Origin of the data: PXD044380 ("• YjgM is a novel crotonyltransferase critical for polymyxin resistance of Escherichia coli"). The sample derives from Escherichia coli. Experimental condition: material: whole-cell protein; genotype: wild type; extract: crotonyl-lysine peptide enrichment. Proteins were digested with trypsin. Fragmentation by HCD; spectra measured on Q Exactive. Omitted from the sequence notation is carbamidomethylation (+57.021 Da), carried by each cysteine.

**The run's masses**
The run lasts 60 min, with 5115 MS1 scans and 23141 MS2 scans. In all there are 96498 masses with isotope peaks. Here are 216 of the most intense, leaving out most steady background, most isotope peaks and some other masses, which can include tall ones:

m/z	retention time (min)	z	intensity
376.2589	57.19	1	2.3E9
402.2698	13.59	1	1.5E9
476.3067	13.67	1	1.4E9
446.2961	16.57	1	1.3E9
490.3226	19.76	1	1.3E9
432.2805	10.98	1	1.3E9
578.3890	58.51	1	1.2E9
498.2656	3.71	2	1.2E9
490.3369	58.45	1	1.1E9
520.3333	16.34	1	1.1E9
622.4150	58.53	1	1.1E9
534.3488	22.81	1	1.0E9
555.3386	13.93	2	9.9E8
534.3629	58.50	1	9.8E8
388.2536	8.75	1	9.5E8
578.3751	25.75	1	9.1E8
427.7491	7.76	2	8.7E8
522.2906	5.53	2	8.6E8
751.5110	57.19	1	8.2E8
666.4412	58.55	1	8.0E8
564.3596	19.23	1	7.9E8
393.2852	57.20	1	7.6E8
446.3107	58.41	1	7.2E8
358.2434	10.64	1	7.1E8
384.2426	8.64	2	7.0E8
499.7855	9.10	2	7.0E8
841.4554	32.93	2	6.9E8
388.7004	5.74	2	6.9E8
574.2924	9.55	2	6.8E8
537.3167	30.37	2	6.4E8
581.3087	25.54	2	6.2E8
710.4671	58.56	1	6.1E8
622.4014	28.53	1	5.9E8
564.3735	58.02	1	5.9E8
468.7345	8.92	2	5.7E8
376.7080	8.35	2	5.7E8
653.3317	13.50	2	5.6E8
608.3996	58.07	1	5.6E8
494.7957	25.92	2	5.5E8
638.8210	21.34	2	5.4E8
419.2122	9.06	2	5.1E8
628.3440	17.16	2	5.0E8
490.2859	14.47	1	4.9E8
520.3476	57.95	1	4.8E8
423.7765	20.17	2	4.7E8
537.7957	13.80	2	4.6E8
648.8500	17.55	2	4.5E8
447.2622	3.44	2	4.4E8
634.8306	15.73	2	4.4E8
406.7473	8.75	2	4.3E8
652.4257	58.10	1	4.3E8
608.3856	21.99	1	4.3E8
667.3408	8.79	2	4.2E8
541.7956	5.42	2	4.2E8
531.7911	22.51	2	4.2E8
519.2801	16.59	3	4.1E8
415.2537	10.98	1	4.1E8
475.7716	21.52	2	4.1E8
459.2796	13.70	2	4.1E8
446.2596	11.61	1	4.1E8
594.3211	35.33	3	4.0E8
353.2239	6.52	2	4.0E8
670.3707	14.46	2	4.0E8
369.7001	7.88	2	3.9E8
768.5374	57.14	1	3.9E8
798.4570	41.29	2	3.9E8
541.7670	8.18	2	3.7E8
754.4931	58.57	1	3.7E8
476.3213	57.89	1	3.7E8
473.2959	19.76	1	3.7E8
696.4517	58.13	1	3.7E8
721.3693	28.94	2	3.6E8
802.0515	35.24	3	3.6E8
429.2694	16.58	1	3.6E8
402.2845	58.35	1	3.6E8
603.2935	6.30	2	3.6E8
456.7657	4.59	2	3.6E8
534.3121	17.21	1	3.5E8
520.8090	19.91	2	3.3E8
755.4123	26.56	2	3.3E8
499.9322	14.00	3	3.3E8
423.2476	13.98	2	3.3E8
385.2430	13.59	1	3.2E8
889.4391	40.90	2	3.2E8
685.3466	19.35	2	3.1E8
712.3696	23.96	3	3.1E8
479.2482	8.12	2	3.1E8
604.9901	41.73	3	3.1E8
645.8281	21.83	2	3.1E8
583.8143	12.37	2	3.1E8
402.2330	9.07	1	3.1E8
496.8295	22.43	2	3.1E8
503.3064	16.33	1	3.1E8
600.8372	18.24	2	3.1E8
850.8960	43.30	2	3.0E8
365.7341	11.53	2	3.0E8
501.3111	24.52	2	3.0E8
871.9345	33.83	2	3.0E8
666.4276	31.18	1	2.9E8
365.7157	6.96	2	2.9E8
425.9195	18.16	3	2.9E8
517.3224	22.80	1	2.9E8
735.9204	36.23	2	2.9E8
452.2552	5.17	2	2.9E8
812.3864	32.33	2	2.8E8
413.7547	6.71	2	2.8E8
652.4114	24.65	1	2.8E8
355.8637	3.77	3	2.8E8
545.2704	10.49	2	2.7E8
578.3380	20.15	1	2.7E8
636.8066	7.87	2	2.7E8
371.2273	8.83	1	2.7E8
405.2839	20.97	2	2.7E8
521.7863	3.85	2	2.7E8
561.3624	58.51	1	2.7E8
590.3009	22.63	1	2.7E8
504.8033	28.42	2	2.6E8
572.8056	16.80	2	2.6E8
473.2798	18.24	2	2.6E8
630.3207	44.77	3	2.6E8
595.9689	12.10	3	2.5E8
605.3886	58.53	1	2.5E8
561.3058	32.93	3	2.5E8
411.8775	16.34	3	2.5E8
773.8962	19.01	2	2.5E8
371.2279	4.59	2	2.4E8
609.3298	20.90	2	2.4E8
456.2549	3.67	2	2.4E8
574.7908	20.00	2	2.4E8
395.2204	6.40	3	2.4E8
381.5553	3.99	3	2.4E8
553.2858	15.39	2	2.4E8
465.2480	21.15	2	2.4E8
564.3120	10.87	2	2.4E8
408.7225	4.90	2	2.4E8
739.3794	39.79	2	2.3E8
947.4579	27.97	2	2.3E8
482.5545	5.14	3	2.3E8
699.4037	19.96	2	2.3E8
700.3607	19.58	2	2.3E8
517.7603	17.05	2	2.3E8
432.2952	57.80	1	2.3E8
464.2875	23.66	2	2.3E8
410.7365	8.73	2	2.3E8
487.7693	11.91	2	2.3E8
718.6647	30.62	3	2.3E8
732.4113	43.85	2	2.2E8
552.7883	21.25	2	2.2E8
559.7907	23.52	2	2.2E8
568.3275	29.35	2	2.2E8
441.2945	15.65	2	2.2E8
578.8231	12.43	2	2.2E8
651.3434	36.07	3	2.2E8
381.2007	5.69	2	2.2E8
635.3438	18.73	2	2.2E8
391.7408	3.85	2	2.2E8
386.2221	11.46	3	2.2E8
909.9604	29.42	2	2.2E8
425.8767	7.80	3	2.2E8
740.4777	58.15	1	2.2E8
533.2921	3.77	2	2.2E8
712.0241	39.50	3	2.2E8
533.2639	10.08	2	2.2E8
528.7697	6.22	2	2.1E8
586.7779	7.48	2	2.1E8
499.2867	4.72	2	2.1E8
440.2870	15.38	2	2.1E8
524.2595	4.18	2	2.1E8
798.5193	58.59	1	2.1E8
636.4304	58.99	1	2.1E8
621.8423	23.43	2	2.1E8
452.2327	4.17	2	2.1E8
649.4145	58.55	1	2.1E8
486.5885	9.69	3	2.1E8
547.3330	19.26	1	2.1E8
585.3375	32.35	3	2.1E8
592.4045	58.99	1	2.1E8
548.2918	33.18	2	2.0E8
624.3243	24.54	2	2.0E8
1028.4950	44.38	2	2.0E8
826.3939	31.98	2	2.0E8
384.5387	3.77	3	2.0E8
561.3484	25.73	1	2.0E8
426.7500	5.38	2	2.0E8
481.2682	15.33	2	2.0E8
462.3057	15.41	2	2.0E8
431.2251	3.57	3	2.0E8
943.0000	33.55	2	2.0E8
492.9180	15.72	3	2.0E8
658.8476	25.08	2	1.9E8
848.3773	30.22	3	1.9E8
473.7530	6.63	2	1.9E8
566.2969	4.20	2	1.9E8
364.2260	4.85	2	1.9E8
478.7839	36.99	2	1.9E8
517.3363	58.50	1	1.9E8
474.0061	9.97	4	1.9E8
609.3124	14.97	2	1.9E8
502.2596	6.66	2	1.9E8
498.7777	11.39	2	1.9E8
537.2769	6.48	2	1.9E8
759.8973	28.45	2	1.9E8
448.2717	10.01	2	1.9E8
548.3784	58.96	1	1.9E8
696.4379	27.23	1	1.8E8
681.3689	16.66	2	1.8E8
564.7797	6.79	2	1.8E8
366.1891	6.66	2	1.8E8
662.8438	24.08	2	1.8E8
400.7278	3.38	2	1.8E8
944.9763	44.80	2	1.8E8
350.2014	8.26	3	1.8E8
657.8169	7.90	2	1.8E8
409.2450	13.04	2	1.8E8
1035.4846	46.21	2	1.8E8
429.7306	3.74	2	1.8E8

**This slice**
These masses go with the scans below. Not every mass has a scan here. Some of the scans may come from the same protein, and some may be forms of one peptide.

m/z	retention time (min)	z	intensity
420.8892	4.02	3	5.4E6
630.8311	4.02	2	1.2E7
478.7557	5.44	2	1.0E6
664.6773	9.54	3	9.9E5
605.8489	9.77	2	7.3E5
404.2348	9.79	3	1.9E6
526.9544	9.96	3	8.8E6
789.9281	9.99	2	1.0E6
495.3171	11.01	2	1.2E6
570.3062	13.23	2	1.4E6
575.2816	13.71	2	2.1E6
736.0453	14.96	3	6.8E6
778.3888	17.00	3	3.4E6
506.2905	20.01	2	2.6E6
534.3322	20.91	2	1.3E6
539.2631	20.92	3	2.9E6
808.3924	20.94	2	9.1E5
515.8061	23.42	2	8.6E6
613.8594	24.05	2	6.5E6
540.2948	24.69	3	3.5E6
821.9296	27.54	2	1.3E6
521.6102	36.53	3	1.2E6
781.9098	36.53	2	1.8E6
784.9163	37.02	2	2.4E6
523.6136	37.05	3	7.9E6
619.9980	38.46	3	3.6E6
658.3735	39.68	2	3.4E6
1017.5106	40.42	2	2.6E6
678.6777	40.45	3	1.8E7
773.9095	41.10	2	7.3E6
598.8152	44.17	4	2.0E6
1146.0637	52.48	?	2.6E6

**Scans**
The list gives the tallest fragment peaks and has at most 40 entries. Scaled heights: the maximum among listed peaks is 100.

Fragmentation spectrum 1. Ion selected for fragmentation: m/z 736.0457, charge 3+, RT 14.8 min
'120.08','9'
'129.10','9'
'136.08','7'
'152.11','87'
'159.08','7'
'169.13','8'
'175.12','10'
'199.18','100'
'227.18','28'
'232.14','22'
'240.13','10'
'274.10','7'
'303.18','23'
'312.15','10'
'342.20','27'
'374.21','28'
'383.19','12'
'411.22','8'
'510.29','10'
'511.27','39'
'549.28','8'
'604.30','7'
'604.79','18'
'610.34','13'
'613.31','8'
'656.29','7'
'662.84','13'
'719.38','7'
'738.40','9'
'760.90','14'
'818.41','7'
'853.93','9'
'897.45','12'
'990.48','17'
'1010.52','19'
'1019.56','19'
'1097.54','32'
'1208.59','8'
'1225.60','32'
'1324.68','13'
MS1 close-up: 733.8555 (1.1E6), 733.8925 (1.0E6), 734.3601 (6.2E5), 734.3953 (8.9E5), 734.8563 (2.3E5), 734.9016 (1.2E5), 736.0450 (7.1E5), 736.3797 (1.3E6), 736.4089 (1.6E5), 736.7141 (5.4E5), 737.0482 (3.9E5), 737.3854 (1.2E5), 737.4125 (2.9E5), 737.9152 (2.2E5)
Best match: LIDASADK[Crotonyl]VQSGSQQVHAAGR
Estimated probability: 0.99
Source protein: Aerotaxis receptor (aer, P50466)
Peak assignments: 159.08 int(AS) | 175.12 y1+ | 199.18 a2+ | 227.18 b2+ | 232.14 y2+ | 303.18 y3+ | 312.15 int(DK[Crotonyl]) | 342.20 b3+ | 374.21 y4+ | 383.19 int(ADK[Crotonyl]) | 411.22 int(DK[Crotonyl]V) | 511.27 y5+ | 549.28 y11++ | 604.30 y12-H2O++ | 604.79 y12-NH3++ | 610.34 y6+ | 613.31 y12++ | 662.84 y13++ | 738.40 y7+ | 760.90 y14++ | 818.41 y15++ | 853.93 y16++ | 897.45 y17++ | 990.48 y19++ | 1010.52 y10+ | 1097.54 y11+ | 1208.59 y12-NH3+ | 1225.60 y12+ | 1324.68 y13+

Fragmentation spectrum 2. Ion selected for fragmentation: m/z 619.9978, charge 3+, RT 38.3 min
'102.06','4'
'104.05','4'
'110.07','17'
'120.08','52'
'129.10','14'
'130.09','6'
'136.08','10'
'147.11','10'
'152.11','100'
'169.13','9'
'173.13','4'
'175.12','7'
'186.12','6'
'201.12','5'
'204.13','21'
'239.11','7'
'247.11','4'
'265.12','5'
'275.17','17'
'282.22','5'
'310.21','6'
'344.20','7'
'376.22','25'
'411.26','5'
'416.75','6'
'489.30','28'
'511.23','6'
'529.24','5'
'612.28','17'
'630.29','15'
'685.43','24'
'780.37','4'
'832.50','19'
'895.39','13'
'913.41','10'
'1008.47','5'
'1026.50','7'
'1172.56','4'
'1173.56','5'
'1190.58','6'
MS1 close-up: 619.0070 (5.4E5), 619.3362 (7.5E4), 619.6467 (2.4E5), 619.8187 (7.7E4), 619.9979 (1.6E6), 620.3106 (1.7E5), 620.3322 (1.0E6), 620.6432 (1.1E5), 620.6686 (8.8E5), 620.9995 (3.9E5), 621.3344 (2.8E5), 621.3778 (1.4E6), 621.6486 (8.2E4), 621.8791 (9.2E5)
Best match: EYVHTPADLFK[Crotonyl]LTAGK
Estimated probability: 0.99
Source protein: DNA ligase (ligA, Q8XBL5)
Peak assignments: 102.06 a1+ | 110.07 imm(H) | 120.08 imm(F) | 129.10 y1-H2O+ | 130.09 y1-NH3+ | 136.08 imm(Y) | 147.11 y1+ | 186.12 y2-H2O+ | 204.13 y2+ | 239.11 int(HT) | 275.17 y3+ | 282.22 int(K[Crotonyl]L-CO) | 310.21 int(K[Crotonyl]L) | 344.20 int(FK[Crotonyl]) | 376.22 y4+ | 411.26 int(K[Crotonyl]LT) | 416.75 y7++ | 489.30 y5+ | 511.23 b4-H2O+ | 529.24 b4+ | 612.28 b5-H2O+ | 630.29 b5+ | 685.43 y6+ | 780.37 b7-H2O+ | 832.50 y7+ | 895.39 b8-H2O+ | 913.41 b8+ | 1008.47 b9-H2O+ | 1026.50 b9+ | 1173.56 b10+

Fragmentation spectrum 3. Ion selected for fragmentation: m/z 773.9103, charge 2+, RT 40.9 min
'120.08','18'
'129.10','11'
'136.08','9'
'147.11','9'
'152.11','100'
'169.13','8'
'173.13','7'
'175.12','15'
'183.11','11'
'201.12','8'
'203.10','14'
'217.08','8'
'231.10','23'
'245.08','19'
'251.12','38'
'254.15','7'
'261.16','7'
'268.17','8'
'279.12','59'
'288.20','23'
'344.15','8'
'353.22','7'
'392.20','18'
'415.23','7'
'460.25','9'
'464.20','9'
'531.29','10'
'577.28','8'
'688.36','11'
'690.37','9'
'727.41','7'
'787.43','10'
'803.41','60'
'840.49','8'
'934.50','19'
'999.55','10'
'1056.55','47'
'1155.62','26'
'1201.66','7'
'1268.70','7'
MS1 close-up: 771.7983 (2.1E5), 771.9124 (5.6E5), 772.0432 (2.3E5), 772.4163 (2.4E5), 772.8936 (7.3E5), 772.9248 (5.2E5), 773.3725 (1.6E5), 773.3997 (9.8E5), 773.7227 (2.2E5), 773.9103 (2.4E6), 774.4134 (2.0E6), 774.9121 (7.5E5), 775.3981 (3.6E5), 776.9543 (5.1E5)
Best match: MFIVGK[Crotonyl]PTIMGER
Estimated probability: 0.99
Source protein: Methionine aminopeptidase (map, P0AE20)
Peak assignments: 120.08 imm(F) | 175.12 y1+ | 251.12 a2+ | 254.15 int(GK[Crotonyl]) | 261.16 int(FI) | 279.12 b2+ | 353.22 int(VGK[Crotonyl]) | 392.20 b3+ | 803.41 y7+ | 1056.55 y9+ | 1155.62 y10+ | 1268.70 y11+

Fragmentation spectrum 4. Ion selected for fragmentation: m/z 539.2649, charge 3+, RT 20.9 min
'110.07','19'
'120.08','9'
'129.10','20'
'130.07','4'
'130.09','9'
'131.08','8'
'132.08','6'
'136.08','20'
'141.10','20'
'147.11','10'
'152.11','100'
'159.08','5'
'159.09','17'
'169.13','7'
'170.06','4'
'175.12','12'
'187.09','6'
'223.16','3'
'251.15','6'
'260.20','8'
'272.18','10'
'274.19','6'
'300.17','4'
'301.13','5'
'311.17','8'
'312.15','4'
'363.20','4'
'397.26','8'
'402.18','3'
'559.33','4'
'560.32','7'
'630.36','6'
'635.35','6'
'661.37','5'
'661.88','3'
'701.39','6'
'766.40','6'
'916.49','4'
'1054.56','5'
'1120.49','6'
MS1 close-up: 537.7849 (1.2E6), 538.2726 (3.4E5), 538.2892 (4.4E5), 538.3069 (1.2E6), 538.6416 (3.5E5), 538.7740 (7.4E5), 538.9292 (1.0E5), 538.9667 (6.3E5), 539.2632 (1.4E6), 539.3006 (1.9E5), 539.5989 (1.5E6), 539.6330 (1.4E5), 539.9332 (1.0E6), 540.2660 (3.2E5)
Best match: LWK[Crotonyl]DDDNTYHLK
Estimated probability: 0.98
Source protein: CDP-diacylglycerol--serine O-phosphatidyltransferase PssA (pssA, P23830)
Peak assignments: 110.07 imm(H) | 129.10 y1-H2O+ | 130.09 y1-NH3+ | 136.08 imm(Y) | 147.11 y1+ | 159.09 imm(W) | 260.20 y2+ | 272.18 a2+ | 300.17 b2+ | 397.26 y3+ | 402.18 int(TYH) | 560.32 y4+ | 661.37 y5+ | 1120.49 y9+

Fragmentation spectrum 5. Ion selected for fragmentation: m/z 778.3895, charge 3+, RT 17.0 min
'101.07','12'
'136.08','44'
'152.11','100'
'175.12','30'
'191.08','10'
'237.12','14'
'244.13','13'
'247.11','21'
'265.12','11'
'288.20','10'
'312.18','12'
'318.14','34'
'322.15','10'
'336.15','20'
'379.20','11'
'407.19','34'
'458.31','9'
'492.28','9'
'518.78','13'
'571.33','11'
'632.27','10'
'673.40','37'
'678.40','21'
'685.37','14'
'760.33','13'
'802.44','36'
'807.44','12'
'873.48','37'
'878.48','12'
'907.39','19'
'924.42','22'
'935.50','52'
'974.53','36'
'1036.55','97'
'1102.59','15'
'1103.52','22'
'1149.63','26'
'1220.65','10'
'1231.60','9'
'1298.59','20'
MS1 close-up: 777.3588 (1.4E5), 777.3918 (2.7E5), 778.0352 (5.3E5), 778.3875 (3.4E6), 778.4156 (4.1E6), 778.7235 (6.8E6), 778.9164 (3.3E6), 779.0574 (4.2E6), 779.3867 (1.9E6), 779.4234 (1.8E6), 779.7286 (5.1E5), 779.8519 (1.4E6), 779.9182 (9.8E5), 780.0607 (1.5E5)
Best match: YTTHEQFK[Crotonyl]QQTAESQAVIR
Estimated probability: 0.99
Source protein: D-ribose pyranase (rbsD, Q8XAW8)
Peak assignments: 101.07 imm(Q) | 136.08 imm(Y) | 175.12 y1+ | 237.12 a2+ | 247.11 b2-H2O+ | 265.12 b2+ | 288.20 y2+ | 458.31 y4+ | 632.27 b5+ | 673.40 y6+ | 760.33 b6+ | 802.44 y7+ | 873.48 y8+ | 907.39 b7+ | 974.53 y9+ | 1102.59 y10+ | 1103.52 b8+

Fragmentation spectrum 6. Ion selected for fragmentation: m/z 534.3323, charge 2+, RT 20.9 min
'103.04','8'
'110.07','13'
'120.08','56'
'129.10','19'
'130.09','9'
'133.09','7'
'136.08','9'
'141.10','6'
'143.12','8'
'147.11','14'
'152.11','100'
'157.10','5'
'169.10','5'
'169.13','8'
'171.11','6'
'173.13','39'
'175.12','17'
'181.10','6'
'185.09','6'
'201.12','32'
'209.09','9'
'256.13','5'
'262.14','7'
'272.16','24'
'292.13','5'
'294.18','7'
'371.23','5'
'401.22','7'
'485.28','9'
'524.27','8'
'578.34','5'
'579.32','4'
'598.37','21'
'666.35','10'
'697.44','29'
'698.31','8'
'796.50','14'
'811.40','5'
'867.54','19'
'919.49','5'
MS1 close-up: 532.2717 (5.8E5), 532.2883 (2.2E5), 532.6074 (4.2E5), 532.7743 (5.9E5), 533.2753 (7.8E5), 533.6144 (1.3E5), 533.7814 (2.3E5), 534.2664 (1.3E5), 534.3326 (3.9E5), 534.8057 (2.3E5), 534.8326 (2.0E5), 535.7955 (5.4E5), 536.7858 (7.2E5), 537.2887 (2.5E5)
Best match: SLAVVIK[Crotonyl]NR
Estimated probability: 0.99
Source protein: PEP-dependent dihydroxyacetone kinase, phosphoryl donor subunit DhaM (dhaM, P37349)
Peak assignments: 173.13 a2+ | 175.12 y1+ | 201.12 b2+ | 272.16 b3+ | 371.23 b4+ | 485.28 y3+ | 598.37 y4+ | 697.44 y5+ | 796.50 y6+ | 867.54 y7+

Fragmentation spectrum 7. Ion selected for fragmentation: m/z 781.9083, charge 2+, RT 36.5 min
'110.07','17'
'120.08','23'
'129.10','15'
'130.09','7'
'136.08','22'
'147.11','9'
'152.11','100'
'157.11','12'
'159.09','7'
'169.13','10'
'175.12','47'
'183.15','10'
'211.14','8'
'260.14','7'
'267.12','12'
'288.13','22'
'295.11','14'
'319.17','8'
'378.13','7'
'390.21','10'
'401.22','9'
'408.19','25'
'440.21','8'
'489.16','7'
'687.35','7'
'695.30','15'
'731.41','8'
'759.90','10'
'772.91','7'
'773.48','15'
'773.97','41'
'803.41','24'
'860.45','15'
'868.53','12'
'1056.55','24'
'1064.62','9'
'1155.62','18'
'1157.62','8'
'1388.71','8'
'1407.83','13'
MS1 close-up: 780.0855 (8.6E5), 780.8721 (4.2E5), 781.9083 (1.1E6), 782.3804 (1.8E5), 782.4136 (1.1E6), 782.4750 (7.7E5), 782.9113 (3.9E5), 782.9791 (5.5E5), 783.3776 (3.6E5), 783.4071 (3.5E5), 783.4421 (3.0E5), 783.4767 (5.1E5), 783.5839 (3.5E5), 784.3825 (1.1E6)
Relative to scan 3, the neutral mass is about 16.00 Da heavier. Recurring here: scan 3's y1+, y7+, y9+ and y10+. Moved by the same mass: that scan's b2+ to 295.11, b3+ to 408.19.
Best match: M[Oxidation]FIVGK[Crotonyl]PTIMGER
Estimated probability: 0.90
Source protein: Methionine aminopeptidase (map, P0AE20)
Peak assignments: 120.08 imm(F) | 157.11 y1-H2O+ | 175.12 y1+ | 267.12 a2+ | 295.11 b2+ | 408.19 b3+ | 772.91 p-H2O++ | 803.41 y7+ | 1056.55 y9+ | 1155.62 y10+

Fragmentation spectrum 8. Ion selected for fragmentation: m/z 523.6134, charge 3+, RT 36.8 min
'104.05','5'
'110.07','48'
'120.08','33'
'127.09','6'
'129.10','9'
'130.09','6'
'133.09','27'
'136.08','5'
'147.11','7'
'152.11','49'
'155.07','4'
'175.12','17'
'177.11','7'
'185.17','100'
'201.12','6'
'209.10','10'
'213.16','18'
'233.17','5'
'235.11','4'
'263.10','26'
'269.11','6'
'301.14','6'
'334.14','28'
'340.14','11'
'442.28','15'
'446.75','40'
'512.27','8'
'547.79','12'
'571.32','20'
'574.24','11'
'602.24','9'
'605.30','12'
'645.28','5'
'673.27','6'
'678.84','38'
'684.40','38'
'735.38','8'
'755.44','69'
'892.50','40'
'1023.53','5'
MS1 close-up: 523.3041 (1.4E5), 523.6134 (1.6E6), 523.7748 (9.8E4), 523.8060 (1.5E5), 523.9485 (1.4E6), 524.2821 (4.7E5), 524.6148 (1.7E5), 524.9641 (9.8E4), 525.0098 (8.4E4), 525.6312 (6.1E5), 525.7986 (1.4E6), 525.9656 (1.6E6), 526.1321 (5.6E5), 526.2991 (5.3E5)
Best match: VIFDAMHALEAK[Crotonyl]R
Estimated probability: 0.99
Source protein: PEP-dependent dihydroxyacetone kinase, phosphoryl donor subunit DhaM (dhaM, P37349)
Peak assignments: 104.05 imm(M) | 110.07 imm(H) | 120.08 imm(F) | 175.12 y1+ | 185.17 a2+ | 209.10 int(HA) | 213.16 b2+ | 235.11 int(FD-CO) | 263.10 int(FD) | 269.11 int(MH) | 334.14 int(FDA) | 340.14 int(AMH) | 442.28 y3+ | 446.75 y7++ | 512.27 y8++ | 547.79 y9++ | 571.32 y4+ | 605.30 y10++ | 678.84 y11++ | 684.40 y5+ | 735.38 y12++ | 755.44 y6+ | 892.50 y7+ | 1023.53 y8+

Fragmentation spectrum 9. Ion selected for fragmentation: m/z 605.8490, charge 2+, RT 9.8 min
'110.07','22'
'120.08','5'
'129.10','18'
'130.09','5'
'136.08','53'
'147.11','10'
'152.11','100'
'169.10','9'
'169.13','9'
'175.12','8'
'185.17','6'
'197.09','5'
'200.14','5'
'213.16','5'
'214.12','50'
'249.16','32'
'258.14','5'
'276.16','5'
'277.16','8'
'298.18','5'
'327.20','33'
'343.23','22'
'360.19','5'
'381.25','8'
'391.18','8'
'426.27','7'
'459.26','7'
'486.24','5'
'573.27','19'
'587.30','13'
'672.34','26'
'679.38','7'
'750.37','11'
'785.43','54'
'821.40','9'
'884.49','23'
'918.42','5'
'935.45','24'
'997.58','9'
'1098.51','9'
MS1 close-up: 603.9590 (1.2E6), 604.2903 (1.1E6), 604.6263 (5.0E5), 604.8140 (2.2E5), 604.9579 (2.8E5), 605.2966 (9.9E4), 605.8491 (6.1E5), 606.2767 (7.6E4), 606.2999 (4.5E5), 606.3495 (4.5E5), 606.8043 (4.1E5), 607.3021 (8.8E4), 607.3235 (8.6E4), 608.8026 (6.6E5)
Best match: VNLVIVSHSSR
Estimated probability: 0.99
Source protein: PEP-dependent dihydroxyacetone kinase, phosphoryl donor subunit DhaM (dhaM, P37349)
Peak assignments: 110.07 imm(H) | 175.12 y1+ | 197.09 b2-NH3+ | 214.12 b2+ | 327.20 b3+ | 426.27 b4+ | 486.24 y4+ | 573.27 y5+ | 672.34 y6+ | 785.43 y7+ | 884.49 y8+ | 997.58 y9+

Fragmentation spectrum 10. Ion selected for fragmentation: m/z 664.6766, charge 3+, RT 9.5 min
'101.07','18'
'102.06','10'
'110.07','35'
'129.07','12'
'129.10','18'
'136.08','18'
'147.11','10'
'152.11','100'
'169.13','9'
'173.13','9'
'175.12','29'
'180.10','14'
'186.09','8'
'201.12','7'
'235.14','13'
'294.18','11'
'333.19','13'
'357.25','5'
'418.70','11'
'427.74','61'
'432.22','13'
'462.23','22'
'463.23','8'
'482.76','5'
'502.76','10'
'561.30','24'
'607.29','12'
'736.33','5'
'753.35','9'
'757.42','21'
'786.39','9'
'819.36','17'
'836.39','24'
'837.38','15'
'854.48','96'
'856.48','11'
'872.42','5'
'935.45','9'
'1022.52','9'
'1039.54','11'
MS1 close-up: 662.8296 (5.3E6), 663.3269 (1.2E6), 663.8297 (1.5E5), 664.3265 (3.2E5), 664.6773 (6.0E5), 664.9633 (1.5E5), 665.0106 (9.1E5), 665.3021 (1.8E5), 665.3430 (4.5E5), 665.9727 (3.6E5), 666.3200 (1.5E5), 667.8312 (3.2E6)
Best match: QTLHSDATVGQPK[Crotonyl]VESAR
Estimated probability: 0.90
Source protein: Molybdopterin-synthase adenylyltransferase (moeB, P12282)
Peak assignments: 101.07 a1+ | 102.06 imm(E) | 110.07 imm(H) | 173.13 int(TV-CO) | 175.12 y1+ | 186.09 int(GQ) | 201.12 int(TV) | 294.18 int(PK[Crotonyl]) | 333.19 y3+ | 418.70 b8-H2O++ | 427.74 y7++ | 462.23 y4+ | 463.23 b4-NH3+ | 482.76 y8-H2O++ | 561.30 y5+ | 736.33 b7-NH3+ | 753.35 b7+ | 757.42 y6+ | 836.39 b8-H2O+ | 837.38 b8-NH3+ | 854.48 y7+ | 935.45 b9-H2O+ | 1022.52 y9-NH3+

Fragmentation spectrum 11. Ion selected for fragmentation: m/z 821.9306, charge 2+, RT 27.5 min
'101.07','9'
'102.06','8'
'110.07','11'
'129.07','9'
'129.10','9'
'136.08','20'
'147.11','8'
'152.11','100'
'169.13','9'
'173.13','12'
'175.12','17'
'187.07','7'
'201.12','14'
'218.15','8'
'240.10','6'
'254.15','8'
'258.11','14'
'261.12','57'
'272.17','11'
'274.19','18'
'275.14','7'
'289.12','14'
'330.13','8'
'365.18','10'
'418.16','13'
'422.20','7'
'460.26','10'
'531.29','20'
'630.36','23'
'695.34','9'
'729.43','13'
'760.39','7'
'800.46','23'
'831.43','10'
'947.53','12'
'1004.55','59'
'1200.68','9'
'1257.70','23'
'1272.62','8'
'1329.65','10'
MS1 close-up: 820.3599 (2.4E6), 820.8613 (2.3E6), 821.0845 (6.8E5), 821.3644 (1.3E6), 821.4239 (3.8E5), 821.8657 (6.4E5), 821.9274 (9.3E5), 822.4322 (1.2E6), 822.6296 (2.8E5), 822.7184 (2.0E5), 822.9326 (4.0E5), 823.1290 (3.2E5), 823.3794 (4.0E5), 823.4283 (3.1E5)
Best match: AGEQGK[Crotonyl]GFAVVAGEVR
Estimated probability: 0.99
Source protein: Aerotaxis receptor (aer, P50466)
Peak assignments: 101.07 a2+ | 102.06 imm(E) | 129.07 b2+ | 175.12 y1+ | 187.07 int(GE) | 240.10 b3-H2O+ | 254.15 int(GK[Crotonyl]) | 258.11 b3+ | 274.19 y2+ | 422.20 b8++ | 460.26 y4+ | 531.29 y5+ | 630.36 y6+ | 729.43 y7+ | 800.46 y8+ | 947.53 y9+ | 1004.55 y10+ | 1200.68 y11+ | 1257.70 y12+

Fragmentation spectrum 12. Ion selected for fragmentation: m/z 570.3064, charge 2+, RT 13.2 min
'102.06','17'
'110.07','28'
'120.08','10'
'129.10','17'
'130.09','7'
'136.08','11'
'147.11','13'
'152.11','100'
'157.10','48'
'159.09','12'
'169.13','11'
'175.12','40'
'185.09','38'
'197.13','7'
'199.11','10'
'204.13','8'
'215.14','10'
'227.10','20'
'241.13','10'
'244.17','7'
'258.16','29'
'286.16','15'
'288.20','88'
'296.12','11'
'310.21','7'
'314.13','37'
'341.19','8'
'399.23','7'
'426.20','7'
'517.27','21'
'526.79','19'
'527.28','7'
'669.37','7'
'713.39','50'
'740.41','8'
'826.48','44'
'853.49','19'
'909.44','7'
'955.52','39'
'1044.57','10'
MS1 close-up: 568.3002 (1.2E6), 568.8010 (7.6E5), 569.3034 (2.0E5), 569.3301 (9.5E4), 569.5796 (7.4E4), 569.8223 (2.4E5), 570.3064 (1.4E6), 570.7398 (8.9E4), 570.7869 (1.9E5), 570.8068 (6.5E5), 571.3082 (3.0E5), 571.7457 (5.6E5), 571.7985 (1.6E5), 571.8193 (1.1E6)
Best match: SPEIK[Crotonyl]NDIR
Estimated probability: 0.99
Source protein: CDP-diacylglycerol--serine O-phosphatidyltransferase PssA (pssA, P23830)
Peak assignments: 102.06 imm(E) | 157.10 a2+ | 175.12 y1+ | 185.09 b2+ | 199.11 int(PE-CO) | 227.10 int(PE) | 288.20 y2+ | 296.12 b3-H2O+ | 310.21 int(IK[Crotonyl]) | 314.13 b3+ | 426.20 int(K[Crotonyl]ND) | 517.27 y4+ | 526.79 y8++ | 713.39 y5+ | 826.48 y6+ | 955.52 y7+

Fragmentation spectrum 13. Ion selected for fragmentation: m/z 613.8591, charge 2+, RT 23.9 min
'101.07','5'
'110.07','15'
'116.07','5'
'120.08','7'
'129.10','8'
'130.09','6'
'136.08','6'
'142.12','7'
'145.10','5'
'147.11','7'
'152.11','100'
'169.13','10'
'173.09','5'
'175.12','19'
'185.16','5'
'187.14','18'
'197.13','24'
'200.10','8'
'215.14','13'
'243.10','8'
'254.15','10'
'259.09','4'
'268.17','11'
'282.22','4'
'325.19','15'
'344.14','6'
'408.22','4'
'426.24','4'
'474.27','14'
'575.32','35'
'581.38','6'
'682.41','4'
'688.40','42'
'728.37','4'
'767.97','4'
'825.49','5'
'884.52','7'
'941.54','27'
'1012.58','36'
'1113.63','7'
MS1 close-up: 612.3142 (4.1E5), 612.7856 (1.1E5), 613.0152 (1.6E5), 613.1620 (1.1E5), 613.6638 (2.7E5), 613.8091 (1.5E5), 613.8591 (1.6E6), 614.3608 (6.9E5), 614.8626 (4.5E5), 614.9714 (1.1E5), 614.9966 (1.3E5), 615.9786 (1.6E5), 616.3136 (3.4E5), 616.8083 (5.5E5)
Best match: LTAGK[Crotonyl]LTGLER
Estimated probability: 0.99
Source protein: DNA ligase (ligA, Q8XBL5)
Peak assignments: 145.10 int(TA-CO) | 173.09 int(TA) | 175.12 y1+ | 187.14 a2+ | 197.13 b2-H2O+ | 215.14 b2+ | 254.15 int(GK[Crotonyl]) | 268.17 b3-H2O+ | 325.19 b4-H2O+ | 426.24 int(TAGK[Crotonyl]) | 474.27 y4+ | 575.32 y5+ | 688.40 y6+ | 884.52 y7+ | 941.54 y8+ | 1012.58 y9+ | 1113.63 y10+

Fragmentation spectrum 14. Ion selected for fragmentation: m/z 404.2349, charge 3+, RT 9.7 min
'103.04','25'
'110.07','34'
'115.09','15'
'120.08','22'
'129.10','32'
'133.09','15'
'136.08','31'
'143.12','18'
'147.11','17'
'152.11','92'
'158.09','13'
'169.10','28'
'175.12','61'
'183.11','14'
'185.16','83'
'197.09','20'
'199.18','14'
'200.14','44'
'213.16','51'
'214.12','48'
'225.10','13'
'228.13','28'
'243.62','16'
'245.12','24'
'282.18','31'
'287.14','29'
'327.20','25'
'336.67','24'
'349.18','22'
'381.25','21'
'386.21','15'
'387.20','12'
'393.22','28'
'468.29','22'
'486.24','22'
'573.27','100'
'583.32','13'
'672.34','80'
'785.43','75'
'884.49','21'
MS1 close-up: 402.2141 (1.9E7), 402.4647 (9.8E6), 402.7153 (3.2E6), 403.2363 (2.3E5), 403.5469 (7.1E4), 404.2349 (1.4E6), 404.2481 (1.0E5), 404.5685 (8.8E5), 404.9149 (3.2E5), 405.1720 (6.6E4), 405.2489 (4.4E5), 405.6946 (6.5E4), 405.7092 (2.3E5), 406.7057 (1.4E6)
The same neutral mass as scan 9, in a different charge state and at about the same time. Shared peaks include scan 9's b2+, b3+, y1+, y4+, y5+, y6+, y7+ and y8+.
Best match: VNLVIVSHSSR
Estimated probability: 0.99
Source protein: PEP-dependent dihydroxyacetone kinase, phosphoryl donor subunit DhaM (dhaM, P37349)
Peak assignments: 110.07 imm(H) | 158.09 y1-NH3+ | 175.12 y1+ | 185.16 int(LV-CO) | 197.09 b2-NH3+ | 200.14 int(NL-CO) | 213.16 int(LV) | 214.12 b2+ | 225.10 int(SH) | 228.13 int(NL) | 243.62 y4++ | 245.12 y2-NH3+ | 287.14 y5++ | 327.20 b3+ | 336.67 y6++ | 349.18 y3+ | 393.22 y7++ | 486.24 y4+ | 573.27 y5+ | 672.34 y6+ | 785.43 y7+ | 884.49 y8+

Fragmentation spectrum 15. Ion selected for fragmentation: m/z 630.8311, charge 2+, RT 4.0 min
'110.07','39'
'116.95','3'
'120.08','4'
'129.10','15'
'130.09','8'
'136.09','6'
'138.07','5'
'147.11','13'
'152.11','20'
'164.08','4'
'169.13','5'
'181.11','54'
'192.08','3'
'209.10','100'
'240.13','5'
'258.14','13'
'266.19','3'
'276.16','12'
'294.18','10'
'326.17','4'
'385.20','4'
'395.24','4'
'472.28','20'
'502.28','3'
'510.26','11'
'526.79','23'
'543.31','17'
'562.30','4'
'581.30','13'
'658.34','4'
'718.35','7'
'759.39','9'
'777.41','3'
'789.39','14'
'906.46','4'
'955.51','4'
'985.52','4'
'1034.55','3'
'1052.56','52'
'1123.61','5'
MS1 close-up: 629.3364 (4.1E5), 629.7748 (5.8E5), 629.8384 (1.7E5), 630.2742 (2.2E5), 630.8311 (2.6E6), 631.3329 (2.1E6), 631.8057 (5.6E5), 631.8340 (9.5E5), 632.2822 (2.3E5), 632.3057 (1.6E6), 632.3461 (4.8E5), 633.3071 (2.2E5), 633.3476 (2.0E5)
Best match: HAPK[Crotonyl]TDAPVEK
Estimated probability: 0.99
Source protein: Protein TsgA (tsgA, P60778)
Peak assignments: 110.07 imm(H) | 129.10 y1-H2O+ | 130.09 y1-NH3+ | 147.11 y1+ | 181.11 a2+ | 209.10 b2+ | 258.14 y2-H2O+ | 266.19 int(PK[Crotonyl]-CO) | 276.16 y2+ | 294.18 int(PK[Crotonyl]) | 326.17 int(PVE) | 472.28 y4+ | 502.28 b4+ | 510.26 int(PK[Crotonyl]TD) | 526.79 y9++ | 543.31 y5+ | 562.30 y10++ | 581.30 int(PK[Crotonyl]TDA) | 658.34 y6+ | 718.35 b6+ | 759.39 y7+ | 789.39 b7+ | 955.51 y8+ | 985.52 b9+ | 1034.55 y9-H2O+ | 1052.56 y9+ | 1123.61 y10+

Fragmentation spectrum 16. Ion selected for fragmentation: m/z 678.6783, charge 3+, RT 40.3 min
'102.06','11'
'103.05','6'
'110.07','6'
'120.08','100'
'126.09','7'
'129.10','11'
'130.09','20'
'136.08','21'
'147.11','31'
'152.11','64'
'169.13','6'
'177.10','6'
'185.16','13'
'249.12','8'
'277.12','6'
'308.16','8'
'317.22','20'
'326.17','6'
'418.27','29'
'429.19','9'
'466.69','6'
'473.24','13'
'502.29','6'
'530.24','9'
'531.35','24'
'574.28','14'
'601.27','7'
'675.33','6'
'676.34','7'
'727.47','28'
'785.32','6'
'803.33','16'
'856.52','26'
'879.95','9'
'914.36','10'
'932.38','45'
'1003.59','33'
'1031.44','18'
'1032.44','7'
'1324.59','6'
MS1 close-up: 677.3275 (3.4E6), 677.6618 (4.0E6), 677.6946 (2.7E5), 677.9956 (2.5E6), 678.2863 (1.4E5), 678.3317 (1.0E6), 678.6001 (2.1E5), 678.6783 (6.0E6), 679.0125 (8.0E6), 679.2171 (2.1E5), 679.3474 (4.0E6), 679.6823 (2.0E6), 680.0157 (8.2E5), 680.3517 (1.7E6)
Best match: YAGHTASDEVFEK[Crotonyl]LTGIK
Estimated probability: 0.99
Source protein: Tol-Pal system protein TolB (tolB, P0A857)
Peak assignments: 102.06 imm(E) | 110.07 imm(H) | 120.08 imm(F) | 129.10 y1-H2O+ | 130.09 y1-NH3+ | 136.08 imm(Y) | 147.11 y1+ | 249.12 int(FE-CO) | 277.12 int(FE) | 308.16 int(EK[Crotonyl]-H2O) | 317.22 y3+ | 326.17 int(EK[Crotonyl]) | 418.27 y4+ | 429.19 b4+ | 466.69 b9++ | 473.24 int(FEK[Crotonyl]) | 502.29 y8++ | 530.24 b5+ | 531.35 y5+ | 601.27 b6+ | 727.47 y6+ | 785.32 b8-H2O+ | 803.33 b8+ | 856.52 y7+ | 914.36 b9-H2O+ | 932.38 b9+ | 1031.44 b10+

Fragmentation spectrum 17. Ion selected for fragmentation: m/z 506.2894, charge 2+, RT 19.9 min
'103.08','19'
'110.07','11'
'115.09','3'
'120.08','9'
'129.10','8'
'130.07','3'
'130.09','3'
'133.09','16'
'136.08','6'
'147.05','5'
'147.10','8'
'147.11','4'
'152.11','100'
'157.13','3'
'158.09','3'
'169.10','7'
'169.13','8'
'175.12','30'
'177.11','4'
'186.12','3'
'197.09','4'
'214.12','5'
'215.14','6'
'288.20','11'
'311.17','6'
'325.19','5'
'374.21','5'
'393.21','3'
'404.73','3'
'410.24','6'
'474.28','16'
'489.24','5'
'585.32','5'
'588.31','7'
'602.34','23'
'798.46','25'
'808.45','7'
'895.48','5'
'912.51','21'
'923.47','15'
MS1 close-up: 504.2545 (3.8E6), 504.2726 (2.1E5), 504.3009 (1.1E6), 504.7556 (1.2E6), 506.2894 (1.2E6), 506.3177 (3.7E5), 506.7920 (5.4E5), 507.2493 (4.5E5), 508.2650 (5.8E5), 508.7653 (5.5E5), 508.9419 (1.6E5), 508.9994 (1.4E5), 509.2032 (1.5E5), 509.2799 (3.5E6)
Best match: VNK[Crotonyl]QWLR
Estimated probability: 0.99
Source protein: Tol-Pal system protein TolB (tolB, P0A857)
Peak assignments: 158.09 y1-NH3+ | 175.12 y1+ | 186.12 a2+ | 197.09 b2-NH3+ | 214.12 b2+ | 288.20 y2+ | 393.21 b3-NH3+ | 410.24 b3+ | 474.28 y3+ | 585.32 y4-NH3+ | 602.34 y4+ | 798.46 y5+ | 895.48 y6-NH3+ | 912.51 y6+

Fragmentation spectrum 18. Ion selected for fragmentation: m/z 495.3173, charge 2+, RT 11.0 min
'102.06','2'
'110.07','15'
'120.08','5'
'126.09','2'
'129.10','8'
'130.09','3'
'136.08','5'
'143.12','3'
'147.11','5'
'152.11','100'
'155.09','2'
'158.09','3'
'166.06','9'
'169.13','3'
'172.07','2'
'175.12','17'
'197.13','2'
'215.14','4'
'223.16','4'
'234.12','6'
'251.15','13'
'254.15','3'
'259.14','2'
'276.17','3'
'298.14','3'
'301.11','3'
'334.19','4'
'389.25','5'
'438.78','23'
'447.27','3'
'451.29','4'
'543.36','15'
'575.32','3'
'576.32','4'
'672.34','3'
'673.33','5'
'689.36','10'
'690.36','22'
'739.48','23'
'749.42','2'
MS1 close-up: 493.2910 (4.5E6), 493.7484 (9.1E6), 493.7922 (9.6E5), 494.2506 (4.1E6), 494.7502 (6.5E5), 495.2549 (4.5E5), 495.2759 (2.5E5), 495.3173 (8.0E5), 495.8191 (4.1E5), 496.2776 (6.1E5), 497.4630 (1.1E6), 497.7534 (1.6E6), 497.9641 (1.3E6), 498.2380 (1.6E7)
Best match: IHK[Crotonyl]GLVVR
Estimated probability: 0.75
Source protein: Aerotaxis receptor (aer, P50466), if the peptide is right
Peak assignments: 110.07 imm(H) | 158.09 y1-NH3+ | 175.12 y1+ | 223.16 a2+ | 251.15 b2+ | 438.78 y7++ | 447.27 b3+ | 543.36 y5+ | 739.48 y6+

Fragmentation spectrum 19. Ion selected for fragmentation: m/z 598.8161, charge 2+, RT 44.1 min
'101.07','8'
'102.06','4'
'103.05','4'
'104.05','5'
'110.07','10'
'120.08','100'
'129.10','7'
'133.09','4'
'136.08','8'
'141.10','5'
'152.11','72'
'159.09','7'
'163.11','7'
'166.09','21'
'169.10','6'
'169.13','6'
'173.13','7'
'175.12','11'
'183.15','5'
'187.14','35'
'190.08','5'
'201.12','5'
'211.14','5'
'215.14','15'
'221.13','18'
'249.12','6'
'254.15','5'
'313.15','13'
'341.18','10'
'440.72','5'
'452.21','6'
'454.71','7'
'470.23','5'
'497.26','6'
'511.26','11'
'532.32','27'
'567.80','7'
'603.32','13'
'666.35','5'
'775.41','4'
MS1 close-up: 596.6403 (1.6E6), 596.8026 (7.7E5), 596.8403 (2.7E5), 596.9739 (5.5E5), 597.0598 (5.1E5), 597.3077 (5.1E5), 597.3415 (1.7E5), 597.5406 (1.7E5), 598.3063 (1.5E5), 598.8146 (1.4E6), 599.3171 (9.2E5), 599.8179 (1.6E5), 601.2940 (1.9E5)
Best match: no confident match

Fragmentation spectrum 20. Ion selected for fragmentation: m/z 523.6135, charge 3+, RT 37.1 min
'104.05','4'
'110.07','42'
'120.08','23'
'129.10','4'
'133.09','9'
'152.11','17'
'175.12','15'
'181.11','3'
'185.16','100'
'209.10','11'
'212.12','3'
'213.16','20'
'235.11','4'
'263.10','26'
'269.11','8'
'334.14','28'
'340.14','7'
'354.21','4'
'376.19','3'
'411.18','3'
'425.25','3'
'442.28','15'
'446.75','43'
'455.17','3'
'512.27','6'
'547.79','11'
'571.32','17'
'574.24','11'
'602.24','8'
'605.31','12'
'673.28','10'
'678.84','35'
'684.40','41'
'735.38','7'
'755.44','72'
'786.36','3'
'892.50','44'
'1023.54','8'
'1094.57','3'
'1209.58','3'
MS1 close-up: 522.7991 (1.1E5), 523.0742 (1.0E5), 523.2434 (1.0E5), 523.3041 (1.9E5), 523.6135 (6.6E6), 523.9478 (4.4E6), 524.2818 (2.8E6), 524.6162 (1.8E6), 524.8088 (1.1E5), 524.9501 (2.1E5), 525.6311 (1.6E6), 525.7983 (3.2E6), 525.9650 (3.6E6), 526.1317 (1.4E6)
Same precursor as scan 8 and at about the same time. Shared peaks include scan 8's y7+, y7++, y8+, y8++, y9++, y10++, y11++ and y12++.
Best match: VIFDAMHALEAK[Crotonyl]R
Estimated probability: 0.99
Source protein: PEP-dependent dihydroxyacetone kinase, phosphoryl donor subunit DhaM (dhaM, P37349)
Peak assignments: 104.05 imm(M) | 110.07 imm(H) | 120.08 imm(F) | 175.12 y1+ | 181.11 int(HA-CO) | 185.16 a2+ | 209.10 int(HA) | 213.16 b2+ | 235.11 int(FD-CO) | 263.10 int(FD) | 269.11 int(MH) | 334.14 int(FDA) | 340.14 int(AMH) | 354.21 y2-NH3+ | 376.19 int(IFD) | 411.18 int(AMHA) | 425.25 y3-NH3+ | 442.28 y3+ | 446.75 y7++ | 455.17 int(DAMH) | 512.27 y8++ | 547.79 y9++ | 571.32 y4+ | 605.31 y10++ | 678.84 y11++ | 684.40 y5+ | 735.38 y12++ | 755.44 y6+ | 892.50 y7+ | 1023.54 y8+ | 1094.57 y9+

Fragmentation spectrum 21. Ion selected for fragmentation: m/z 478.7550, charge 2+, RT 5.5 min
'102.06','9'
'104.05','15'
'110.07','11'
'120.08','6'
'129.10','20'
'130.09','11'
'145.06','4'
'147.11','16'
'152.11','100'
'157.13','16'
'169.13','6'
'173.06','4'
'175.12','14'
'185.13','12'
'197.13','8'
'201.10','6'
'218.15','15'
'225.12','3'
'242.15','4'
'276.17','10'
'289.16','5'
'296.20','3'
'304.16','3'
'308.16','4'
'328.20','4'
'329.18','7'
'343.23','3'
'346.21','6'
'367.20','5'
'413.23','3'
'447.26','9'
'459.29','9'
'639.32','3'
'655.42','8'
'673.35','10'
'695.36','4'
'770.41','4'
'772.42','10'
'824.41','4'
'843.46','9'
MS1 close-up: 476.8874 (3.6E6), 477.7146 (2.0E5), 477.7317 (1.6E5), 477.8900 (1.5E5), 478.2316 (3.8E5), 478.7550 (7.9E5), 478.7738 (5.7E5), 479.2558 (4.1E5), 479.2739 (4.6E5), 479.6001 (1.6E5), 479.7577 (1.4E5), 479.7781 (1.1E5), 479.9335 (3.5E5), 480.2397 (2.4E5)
Best match: DGEK[Crotonyl]LQAK
Estimated probability: 0.99
Source protein: Protein rof (rof, P0AFW8)
Peak assignments: 102.06 imm(E) | 129.10 y1-H2O+ | 130.09 y1-NH3+ | 145.06 a2+ | 147.11 y1+ | 173.06 b2+ | 218.15 y2+ | 328.20 y3-H2O+ | 329.18 y3-NH3+ | 346.21 y3+ | 459.29 y4+ | 655.42 y5+

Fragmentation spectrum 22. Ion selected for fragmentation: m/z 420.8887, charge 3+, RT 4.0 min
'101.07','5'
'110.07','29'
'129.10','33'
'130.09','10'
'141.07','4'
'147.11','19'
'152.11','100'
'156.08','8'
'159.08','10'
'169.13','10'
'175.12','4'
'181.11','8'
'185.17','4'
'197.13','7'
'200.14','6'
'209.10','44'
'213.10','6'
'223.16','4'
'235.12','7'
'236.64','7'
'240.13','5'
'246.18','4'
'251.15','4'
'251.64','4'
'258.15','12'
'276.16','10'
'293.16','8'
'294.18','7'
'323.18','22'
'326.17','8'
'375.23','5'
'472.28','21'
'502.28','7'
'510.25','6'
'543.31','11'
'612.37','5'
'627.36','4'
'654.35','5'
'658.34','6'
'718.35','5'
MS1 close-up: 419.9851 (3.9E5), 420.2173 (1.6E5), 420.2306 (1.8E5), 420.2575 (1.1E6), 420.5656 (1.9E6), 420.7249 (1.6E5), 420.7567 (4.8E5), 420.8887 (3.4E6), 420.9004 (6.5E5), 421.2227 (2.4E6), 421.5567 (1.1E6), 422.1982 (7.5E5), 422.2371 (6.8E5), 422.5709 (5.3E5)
Same neutral mass as scan 15, in a different charge state and at about the same time. The peaks in common include that scan's b2+, b4+, b6+, y1+, y2+, y4+, y5+ and y6+.
Best match: HAPK[Crotonyl]TDAPVEK
Estimated probability: 0.90
Source protein: Protein TsgA (tsgA, P60778)
Peak assignments: 110.07 imm(H) | 129.10 y1-H2O+ | 130.09 y1-NH3+ | 147.11 y1+ | 169.13 int(PV-CO) | 181.11 a2+ | 197.13 int(PV) | 209.10 b2+ | 236.64 y4++ | 251.64 b4++ | 258.15 y2-H2O+ | 276.16 y2+ | 293.16 b5-H2O++ | 294.18 int(PK[Crotonyl]) | 326.17 int(PVE) | 375.23 y3+ | 472.28 y4+ | 502.28 b4+ | 510.25 int(PK[Crotonyl]TD) | 543.31 y5+ | 658.34 y6+ | 718.35 b6+

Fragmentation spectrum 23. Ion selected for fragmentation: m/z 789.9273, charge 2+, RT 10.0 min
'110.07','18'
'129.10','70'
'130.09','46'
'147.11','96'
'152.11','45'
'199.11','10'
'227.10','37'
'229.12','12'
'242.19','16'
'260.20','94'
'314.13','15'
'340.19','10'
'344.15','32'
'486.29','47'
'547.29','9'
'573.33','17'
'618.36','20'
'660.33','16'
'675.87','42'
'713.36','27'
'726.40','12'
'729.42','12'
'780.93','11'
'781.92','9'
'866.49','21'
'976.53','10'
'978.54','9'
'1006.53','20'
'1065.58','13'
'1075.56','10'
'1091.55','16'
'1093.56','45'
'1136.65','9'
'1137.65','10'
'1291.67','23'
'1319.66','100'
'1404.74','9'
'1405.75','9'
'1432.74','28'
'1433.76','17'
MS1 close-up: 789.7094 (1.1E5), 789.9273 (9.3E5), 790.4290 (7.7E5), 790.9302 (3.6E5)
Best match: LDDVNRPK[Crotonyl]SPEIK
Estimated probability: 0.99
Source protein: CDP-diacylglycerol--serine O-phosphatidyltransferase PssA (pssA, P23830)
Peak assignments: 129.10 y1-H2O+ | 130.09 y1-NH3+ | 147.11 y1+ | 199.11 int(PE-CO) | 227.10 int(PE) | 229.12 b2+ | 242.19 y2-H2O+ | 260.20 y2+ | 314.13 int(SPE) | 344.15 b3+ | 486.29 y4+ | 573.33 y5+ | 618.36 y10++ | 660.33 b11++ | 675.87 y11++ | 713.36 b6+ | 780.93 p-H2O++ | 866.49 y7+ | 978.54 a8+ | 1006.53 b8+ | 1065.58 a9+ | 1075.56 b9-H2O+ | 1093.56 b9+ | 1136.65 y9+ | 1137.65 y9+ isotope | 1291.67 a11+ | 1319.66 b11+ | 1404.74 a12+ | 1405.75 a12+ isotope | 1432.74 b12+

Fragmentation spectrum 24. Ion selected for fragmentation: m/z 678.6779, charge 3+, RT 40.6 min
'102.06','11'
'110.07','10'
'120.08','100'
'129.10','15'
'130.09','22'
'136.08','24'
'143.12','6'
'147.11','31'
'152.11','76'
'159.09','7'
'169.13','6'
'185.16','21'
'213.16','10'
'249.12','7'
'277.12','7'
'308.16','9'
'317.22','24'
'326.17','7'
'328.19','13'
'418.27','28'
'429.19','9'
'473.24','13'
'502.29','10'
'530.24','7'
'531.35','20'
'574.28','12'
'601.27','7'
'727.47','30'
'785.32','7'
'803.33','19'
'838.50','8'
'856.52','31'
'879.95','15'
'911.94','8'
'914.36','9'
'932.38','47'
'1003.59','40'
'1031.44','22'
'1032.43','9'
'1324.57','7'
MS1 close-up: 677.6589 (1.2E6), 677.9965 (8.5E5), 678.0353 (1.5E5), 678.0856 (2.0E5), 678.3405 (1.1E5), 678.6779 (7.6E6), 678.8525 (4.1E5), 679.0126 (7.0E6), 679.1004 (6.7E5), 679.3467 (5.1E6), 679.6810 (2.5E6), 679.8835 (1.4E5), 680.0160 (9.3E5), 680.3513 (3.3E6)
Same precursor as scan 16 and at about the same time. Shared peaks include that scan's b10+, y1+, y3+, y4+, y5+, y6+, y7+ and y8++.
Best match: YAGHTASDEVFEK[Crotonyl]LTGIK
Estimated probability: 0.99
Source protein: Tol-Pal system protein TolB (tolB, P0A857)
Peak assignments: 102.06 imm(E) | 110.07 imm(H) | 120.08 imm(F) | 129.10 y1-H2O+ | 130.09 y1-NH3+ | 136.08 imm(Y) | 147.11 y1+ | 249.12 int(FE-CO) | 277.12 int(FE) | 308.16 int(EK[Crotonyl]-H2O) | 317.22 y3+ | 326.17 int(EK[Crotonyl]) | 418.27 y4+ | 429.19 b4+ | 473.24 int(FEK[Crotonyl]) | 502.29 y8++ | 530.24 b5+ | 531.35 y5+ | 601.27 b6+ | 727.47 y6+ | 785.32 b8-H2O+ | 803.33 b8+ | 838.50 y7-H2O+ | 856.52 y7+ | 914.36 b9-H2O+ | 932.38 b9+ | 1003.59 y8+ | 1031.44 b10+

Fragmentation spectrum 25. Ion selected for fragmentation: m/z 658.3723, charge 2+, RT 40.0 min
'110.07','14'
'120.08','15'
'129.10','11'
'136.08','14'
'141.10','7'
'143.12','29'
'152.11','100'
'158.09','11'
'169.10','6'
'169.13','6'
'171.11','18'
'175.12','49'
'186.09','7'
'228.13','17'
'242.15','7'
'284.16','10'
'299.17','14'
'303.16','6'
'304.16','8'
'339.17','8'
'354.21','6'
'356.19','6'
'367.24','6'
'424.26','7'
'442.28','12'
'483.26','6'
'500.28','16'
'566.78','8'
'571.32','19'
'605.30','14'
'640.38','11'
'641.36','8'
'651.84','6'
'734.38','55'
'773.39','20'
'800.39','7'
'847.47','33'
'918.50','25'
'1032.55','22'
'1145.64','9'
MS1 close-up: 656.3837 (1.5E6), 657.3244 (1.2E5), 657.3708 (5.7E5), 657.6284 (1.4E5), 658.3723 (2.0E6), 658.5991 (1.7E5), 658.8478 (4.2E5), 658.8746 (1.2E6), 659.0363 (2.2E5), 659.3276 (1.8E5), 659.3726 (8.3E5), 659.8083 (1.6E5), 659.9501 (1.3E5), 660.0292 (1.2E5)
Best match: GILNALYEAK[Crotonyl]R
Estimated probability: 0.99
Source protein: CDP-diacylglycerol--serine O-phosphatidyltransferase PssA (pssA, P23830)
Peak assignments: 136.08 imm(Y) | 143.12 a2+ | 158.09 y1-NH3+ | 171.11 b2+ | 175.12 y1+ | 186.09 int(NA) | 228.13 int(LN) | 299.17 int(LNA) | 354.21 y2-NH3+ | 442.28 y3+ | 571.32 y4+ | 734.38 y5+ | 847.47 y6+ | 918.50 y7+ | 1032.55 y8+ | 1145.64 y9+

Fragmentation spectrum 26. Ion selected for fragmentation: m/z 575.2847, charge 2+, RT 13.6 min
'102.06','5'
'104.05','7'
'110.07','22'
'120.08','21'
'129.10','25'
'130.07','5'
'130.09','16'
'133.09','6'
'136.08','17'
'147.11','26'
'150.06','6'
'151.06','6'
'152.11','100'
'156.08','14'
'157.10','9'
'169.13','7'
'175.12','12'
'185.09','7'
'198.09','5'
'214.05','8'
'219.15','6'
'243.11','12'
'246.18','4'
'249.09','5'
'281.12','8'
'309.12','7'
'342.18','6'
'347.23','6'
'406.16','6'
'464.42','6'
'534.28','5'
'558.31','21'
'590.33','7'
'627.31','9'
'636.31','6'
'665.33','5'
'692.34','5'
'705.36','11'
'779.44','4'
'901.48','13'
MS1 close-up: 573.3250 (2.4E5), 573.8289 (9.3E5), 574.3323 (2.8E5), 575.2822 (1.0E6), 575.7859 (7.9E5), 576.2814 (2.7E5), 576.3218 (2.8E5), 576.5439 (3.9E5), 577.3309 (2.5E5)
Best match: TM[Oxidation]K[Crotonyl]DGWTVK
Estimated probability: 0.99
Source protein: Methionine aminopeptidase (map, P0AE20)
Peak assignments: 104.05 imm(M) | 129.10 y1-H2O+ | 130.09 y1-NH3+ | 147.11 y1+ | 185.09 b2-CH4SO+ | 246.18 y2+ | 249.09 b2+ | 347.23 y3+ | 590.33 y5+ | 705.36 y6+ | 901.48 y7+

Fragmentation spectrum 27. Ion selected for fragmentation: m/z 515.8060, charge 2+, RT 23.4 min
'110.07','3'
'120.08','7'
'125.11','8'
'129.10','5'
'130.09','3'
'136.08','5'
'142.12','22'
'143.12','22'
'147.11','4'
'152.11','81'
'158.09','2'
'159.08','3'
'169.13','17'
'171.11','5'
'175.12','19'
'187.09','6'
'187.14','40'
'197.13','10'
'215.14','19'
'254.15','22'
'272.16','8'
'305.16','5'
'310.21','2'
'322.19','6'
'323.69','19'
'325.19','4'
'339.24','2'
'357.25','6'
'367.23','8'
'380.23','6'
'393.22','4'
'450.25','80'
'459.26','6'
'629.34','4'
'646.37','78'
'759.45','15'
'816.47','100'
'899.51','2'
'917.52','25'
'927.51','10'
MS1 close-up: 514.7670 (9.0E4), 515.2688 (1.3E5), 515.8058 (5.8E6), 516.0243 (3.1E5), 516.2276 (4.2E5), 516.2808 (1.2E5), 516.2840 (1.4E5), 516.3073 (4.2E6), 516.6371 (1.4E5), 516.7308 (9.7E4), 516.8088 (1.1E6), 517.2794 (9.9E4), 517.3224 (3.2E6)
Best match: LTGIK[Crotonyl]GAFR
Estimated probability: 0.99
Source protein: Tol-Pal system protein TolB (tolB, P0A857)
Peak assignments: 120.08 imm(F) | 143.12 int(GI-CO) | 158.09 y1-NH3+ | 159.08 int(TG) | 171.11 int(GI) | 175.12 y1+ | 187.14 a2+ | 197.13 b2-H2O+ | 215.14 b2+ | 254.15 b3-H2O+ | 272.16 b3+ | 305.16 y2-NH3+ | 310.21 int(IK[Crotonyl]) | 322.19 y2+ | 323.69 y5++ | 325.19 int(K[Crotonyl]GA) | 367.23 b4-H2O+ | 380.23 y6++ | 393.22 y3+ | 450.25 y4+ | 459.26 y8++ | 629.34 y5-NH3+ | 646.37 y5+ | 759.45 y6+ | 816.47 y7+ | 899.51 y8-H2O+ | 917.52 y8+

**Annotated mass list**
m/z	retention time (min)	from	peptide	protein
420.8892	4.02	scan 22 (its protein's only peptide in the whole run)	HAPK[Crotonyl]TDAPVEK	tsgA (rests on one peptide)
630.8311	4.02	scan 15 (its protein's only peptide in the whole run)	HAPK[Crotonyl]TDAPVEK	tsgA (rests on one peptide)
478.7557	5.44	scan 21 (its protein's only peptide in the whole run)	DGEK[Crotonyl]LQAK	rof (rests on one peptide)
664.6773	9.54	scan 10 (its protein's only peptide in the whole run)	QTLHSDATVGQPK[Crotonyl]VESAR	moeB (rests on one peptide)
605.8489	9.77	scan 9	VNLVIVSHSSR	dhaM
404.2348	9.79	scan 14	VNLVIVSHSSR	dhaM
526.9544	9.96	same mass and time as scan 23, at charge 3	LDDVNRPK[Crotonyl]SPEIK	pssA
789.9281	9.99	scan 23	LDDVNRPK[Crotonyl]SPEIK	pssA
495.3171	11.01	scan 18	IHK[Crotonyl]GLVVR (uncertain)	aer, if the peptide is right
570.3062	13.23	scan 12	SPEIK[Crotonyl]NDIR	pssA
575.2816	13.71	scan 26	TM[Oxidation]K[Crotonyl]DGWTVK	map
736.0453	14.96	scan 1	LIDASADK[Crotonyl]VQSGSQQVHAAGR	aer
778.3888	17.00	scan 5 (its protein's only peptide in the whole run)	YTTHEQFK[Crotonyl]QQTAESQAVIR	rbsD (rests on one peptide)
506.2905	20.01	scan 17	VNK[Crotonyl]QWLR	tolB
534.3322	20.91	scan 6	SLAVVIK[Crotonyl]NR	dhaM
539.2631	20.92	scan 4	LWK[Crotonyl]DDDNTYHLK	pssA
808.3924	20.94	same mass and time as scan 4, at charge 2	LWK[Crotonyl]DDDNTYHLK	pssA
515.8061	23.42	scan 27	LTGIK[Crotonyl]GAFR	tolB
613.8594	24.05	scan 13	LTAGK[Crotonyl]LTGLER	ligA
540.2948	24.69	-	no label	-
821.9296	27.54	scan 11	AGEQGK[Crotonyl]GFAVVAGEVR	aer
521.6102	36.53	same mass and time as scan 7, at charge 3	M[Oxidation]FIVGK[Crotonyl]PTIMGER	map
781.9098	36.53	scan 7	M[Oxidation]FIVGK[Crotonyl]PTIMGER	map
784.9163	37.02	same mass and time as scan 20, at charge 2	VIFDAMHALEAK[Crotonyl]R	dhaM
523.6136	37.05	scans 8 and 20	VIFDAMHALEAK[Crotonyl]R	dhaM
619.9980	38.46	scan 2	EYVHTPADLFK[Crotonyl]LTAGK	ligA
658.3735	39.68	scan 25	GILNALYEAK[Crotonyl]R	pssA
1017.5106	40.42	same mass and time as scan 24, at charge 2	YAGHTASDEVFEK[Crotonyl]LTGIK	tolB
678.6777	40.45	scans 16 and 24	YAGHTASDEVFEK[Crotonyl]LTGIK	tolB
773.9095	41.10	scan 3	MFIVGK[Crotonyl]PTIMGER	map
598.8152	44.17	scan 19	no label	-
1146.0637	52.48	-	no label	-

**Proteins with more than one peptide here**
- Scans 1 and 11: 2 peptides of Aerotaxis receptor (aer, P50466). These scans cover residues 379-394 and 410-430 of its 506 residues. Scan 18 may belong here too.
- Scans 2 and 13: 2 peptides of DNA ligase (ligA, Q8XBL5). These scans cover residues 466-487 of its 671 residues.
- Scans 3, 7 and 26: 2 peptides of Methionine aminopeptidase (map, P0AE20). These scans cover residues 112-124 and 216-224 of its 264 residues.
- Scans 4, 12, 23 and 25: 4 peptides of CDP-diacylglycerol--serine O-phosphatidyltransferase PssA (pssA, P23830). These scans cover residues 66-76, 200-216 and 348-359 of its 451 residues.
- Scans 6, 8, 9, 14 and 20: 3 peptides of PEP-dependent dihydroxyacetone kinase, phosphoryl donor subunit DhaM (dhaM, P37349). These scans cover residues 2-12, 120-132 and 157-165 of its 472 residues.
- Scans 16, 17, 24 and 27: 3 peptides of Tol-Pal system protein TolB (tolB, P0A857). These scans cover residues 136-164 of its 430 residues.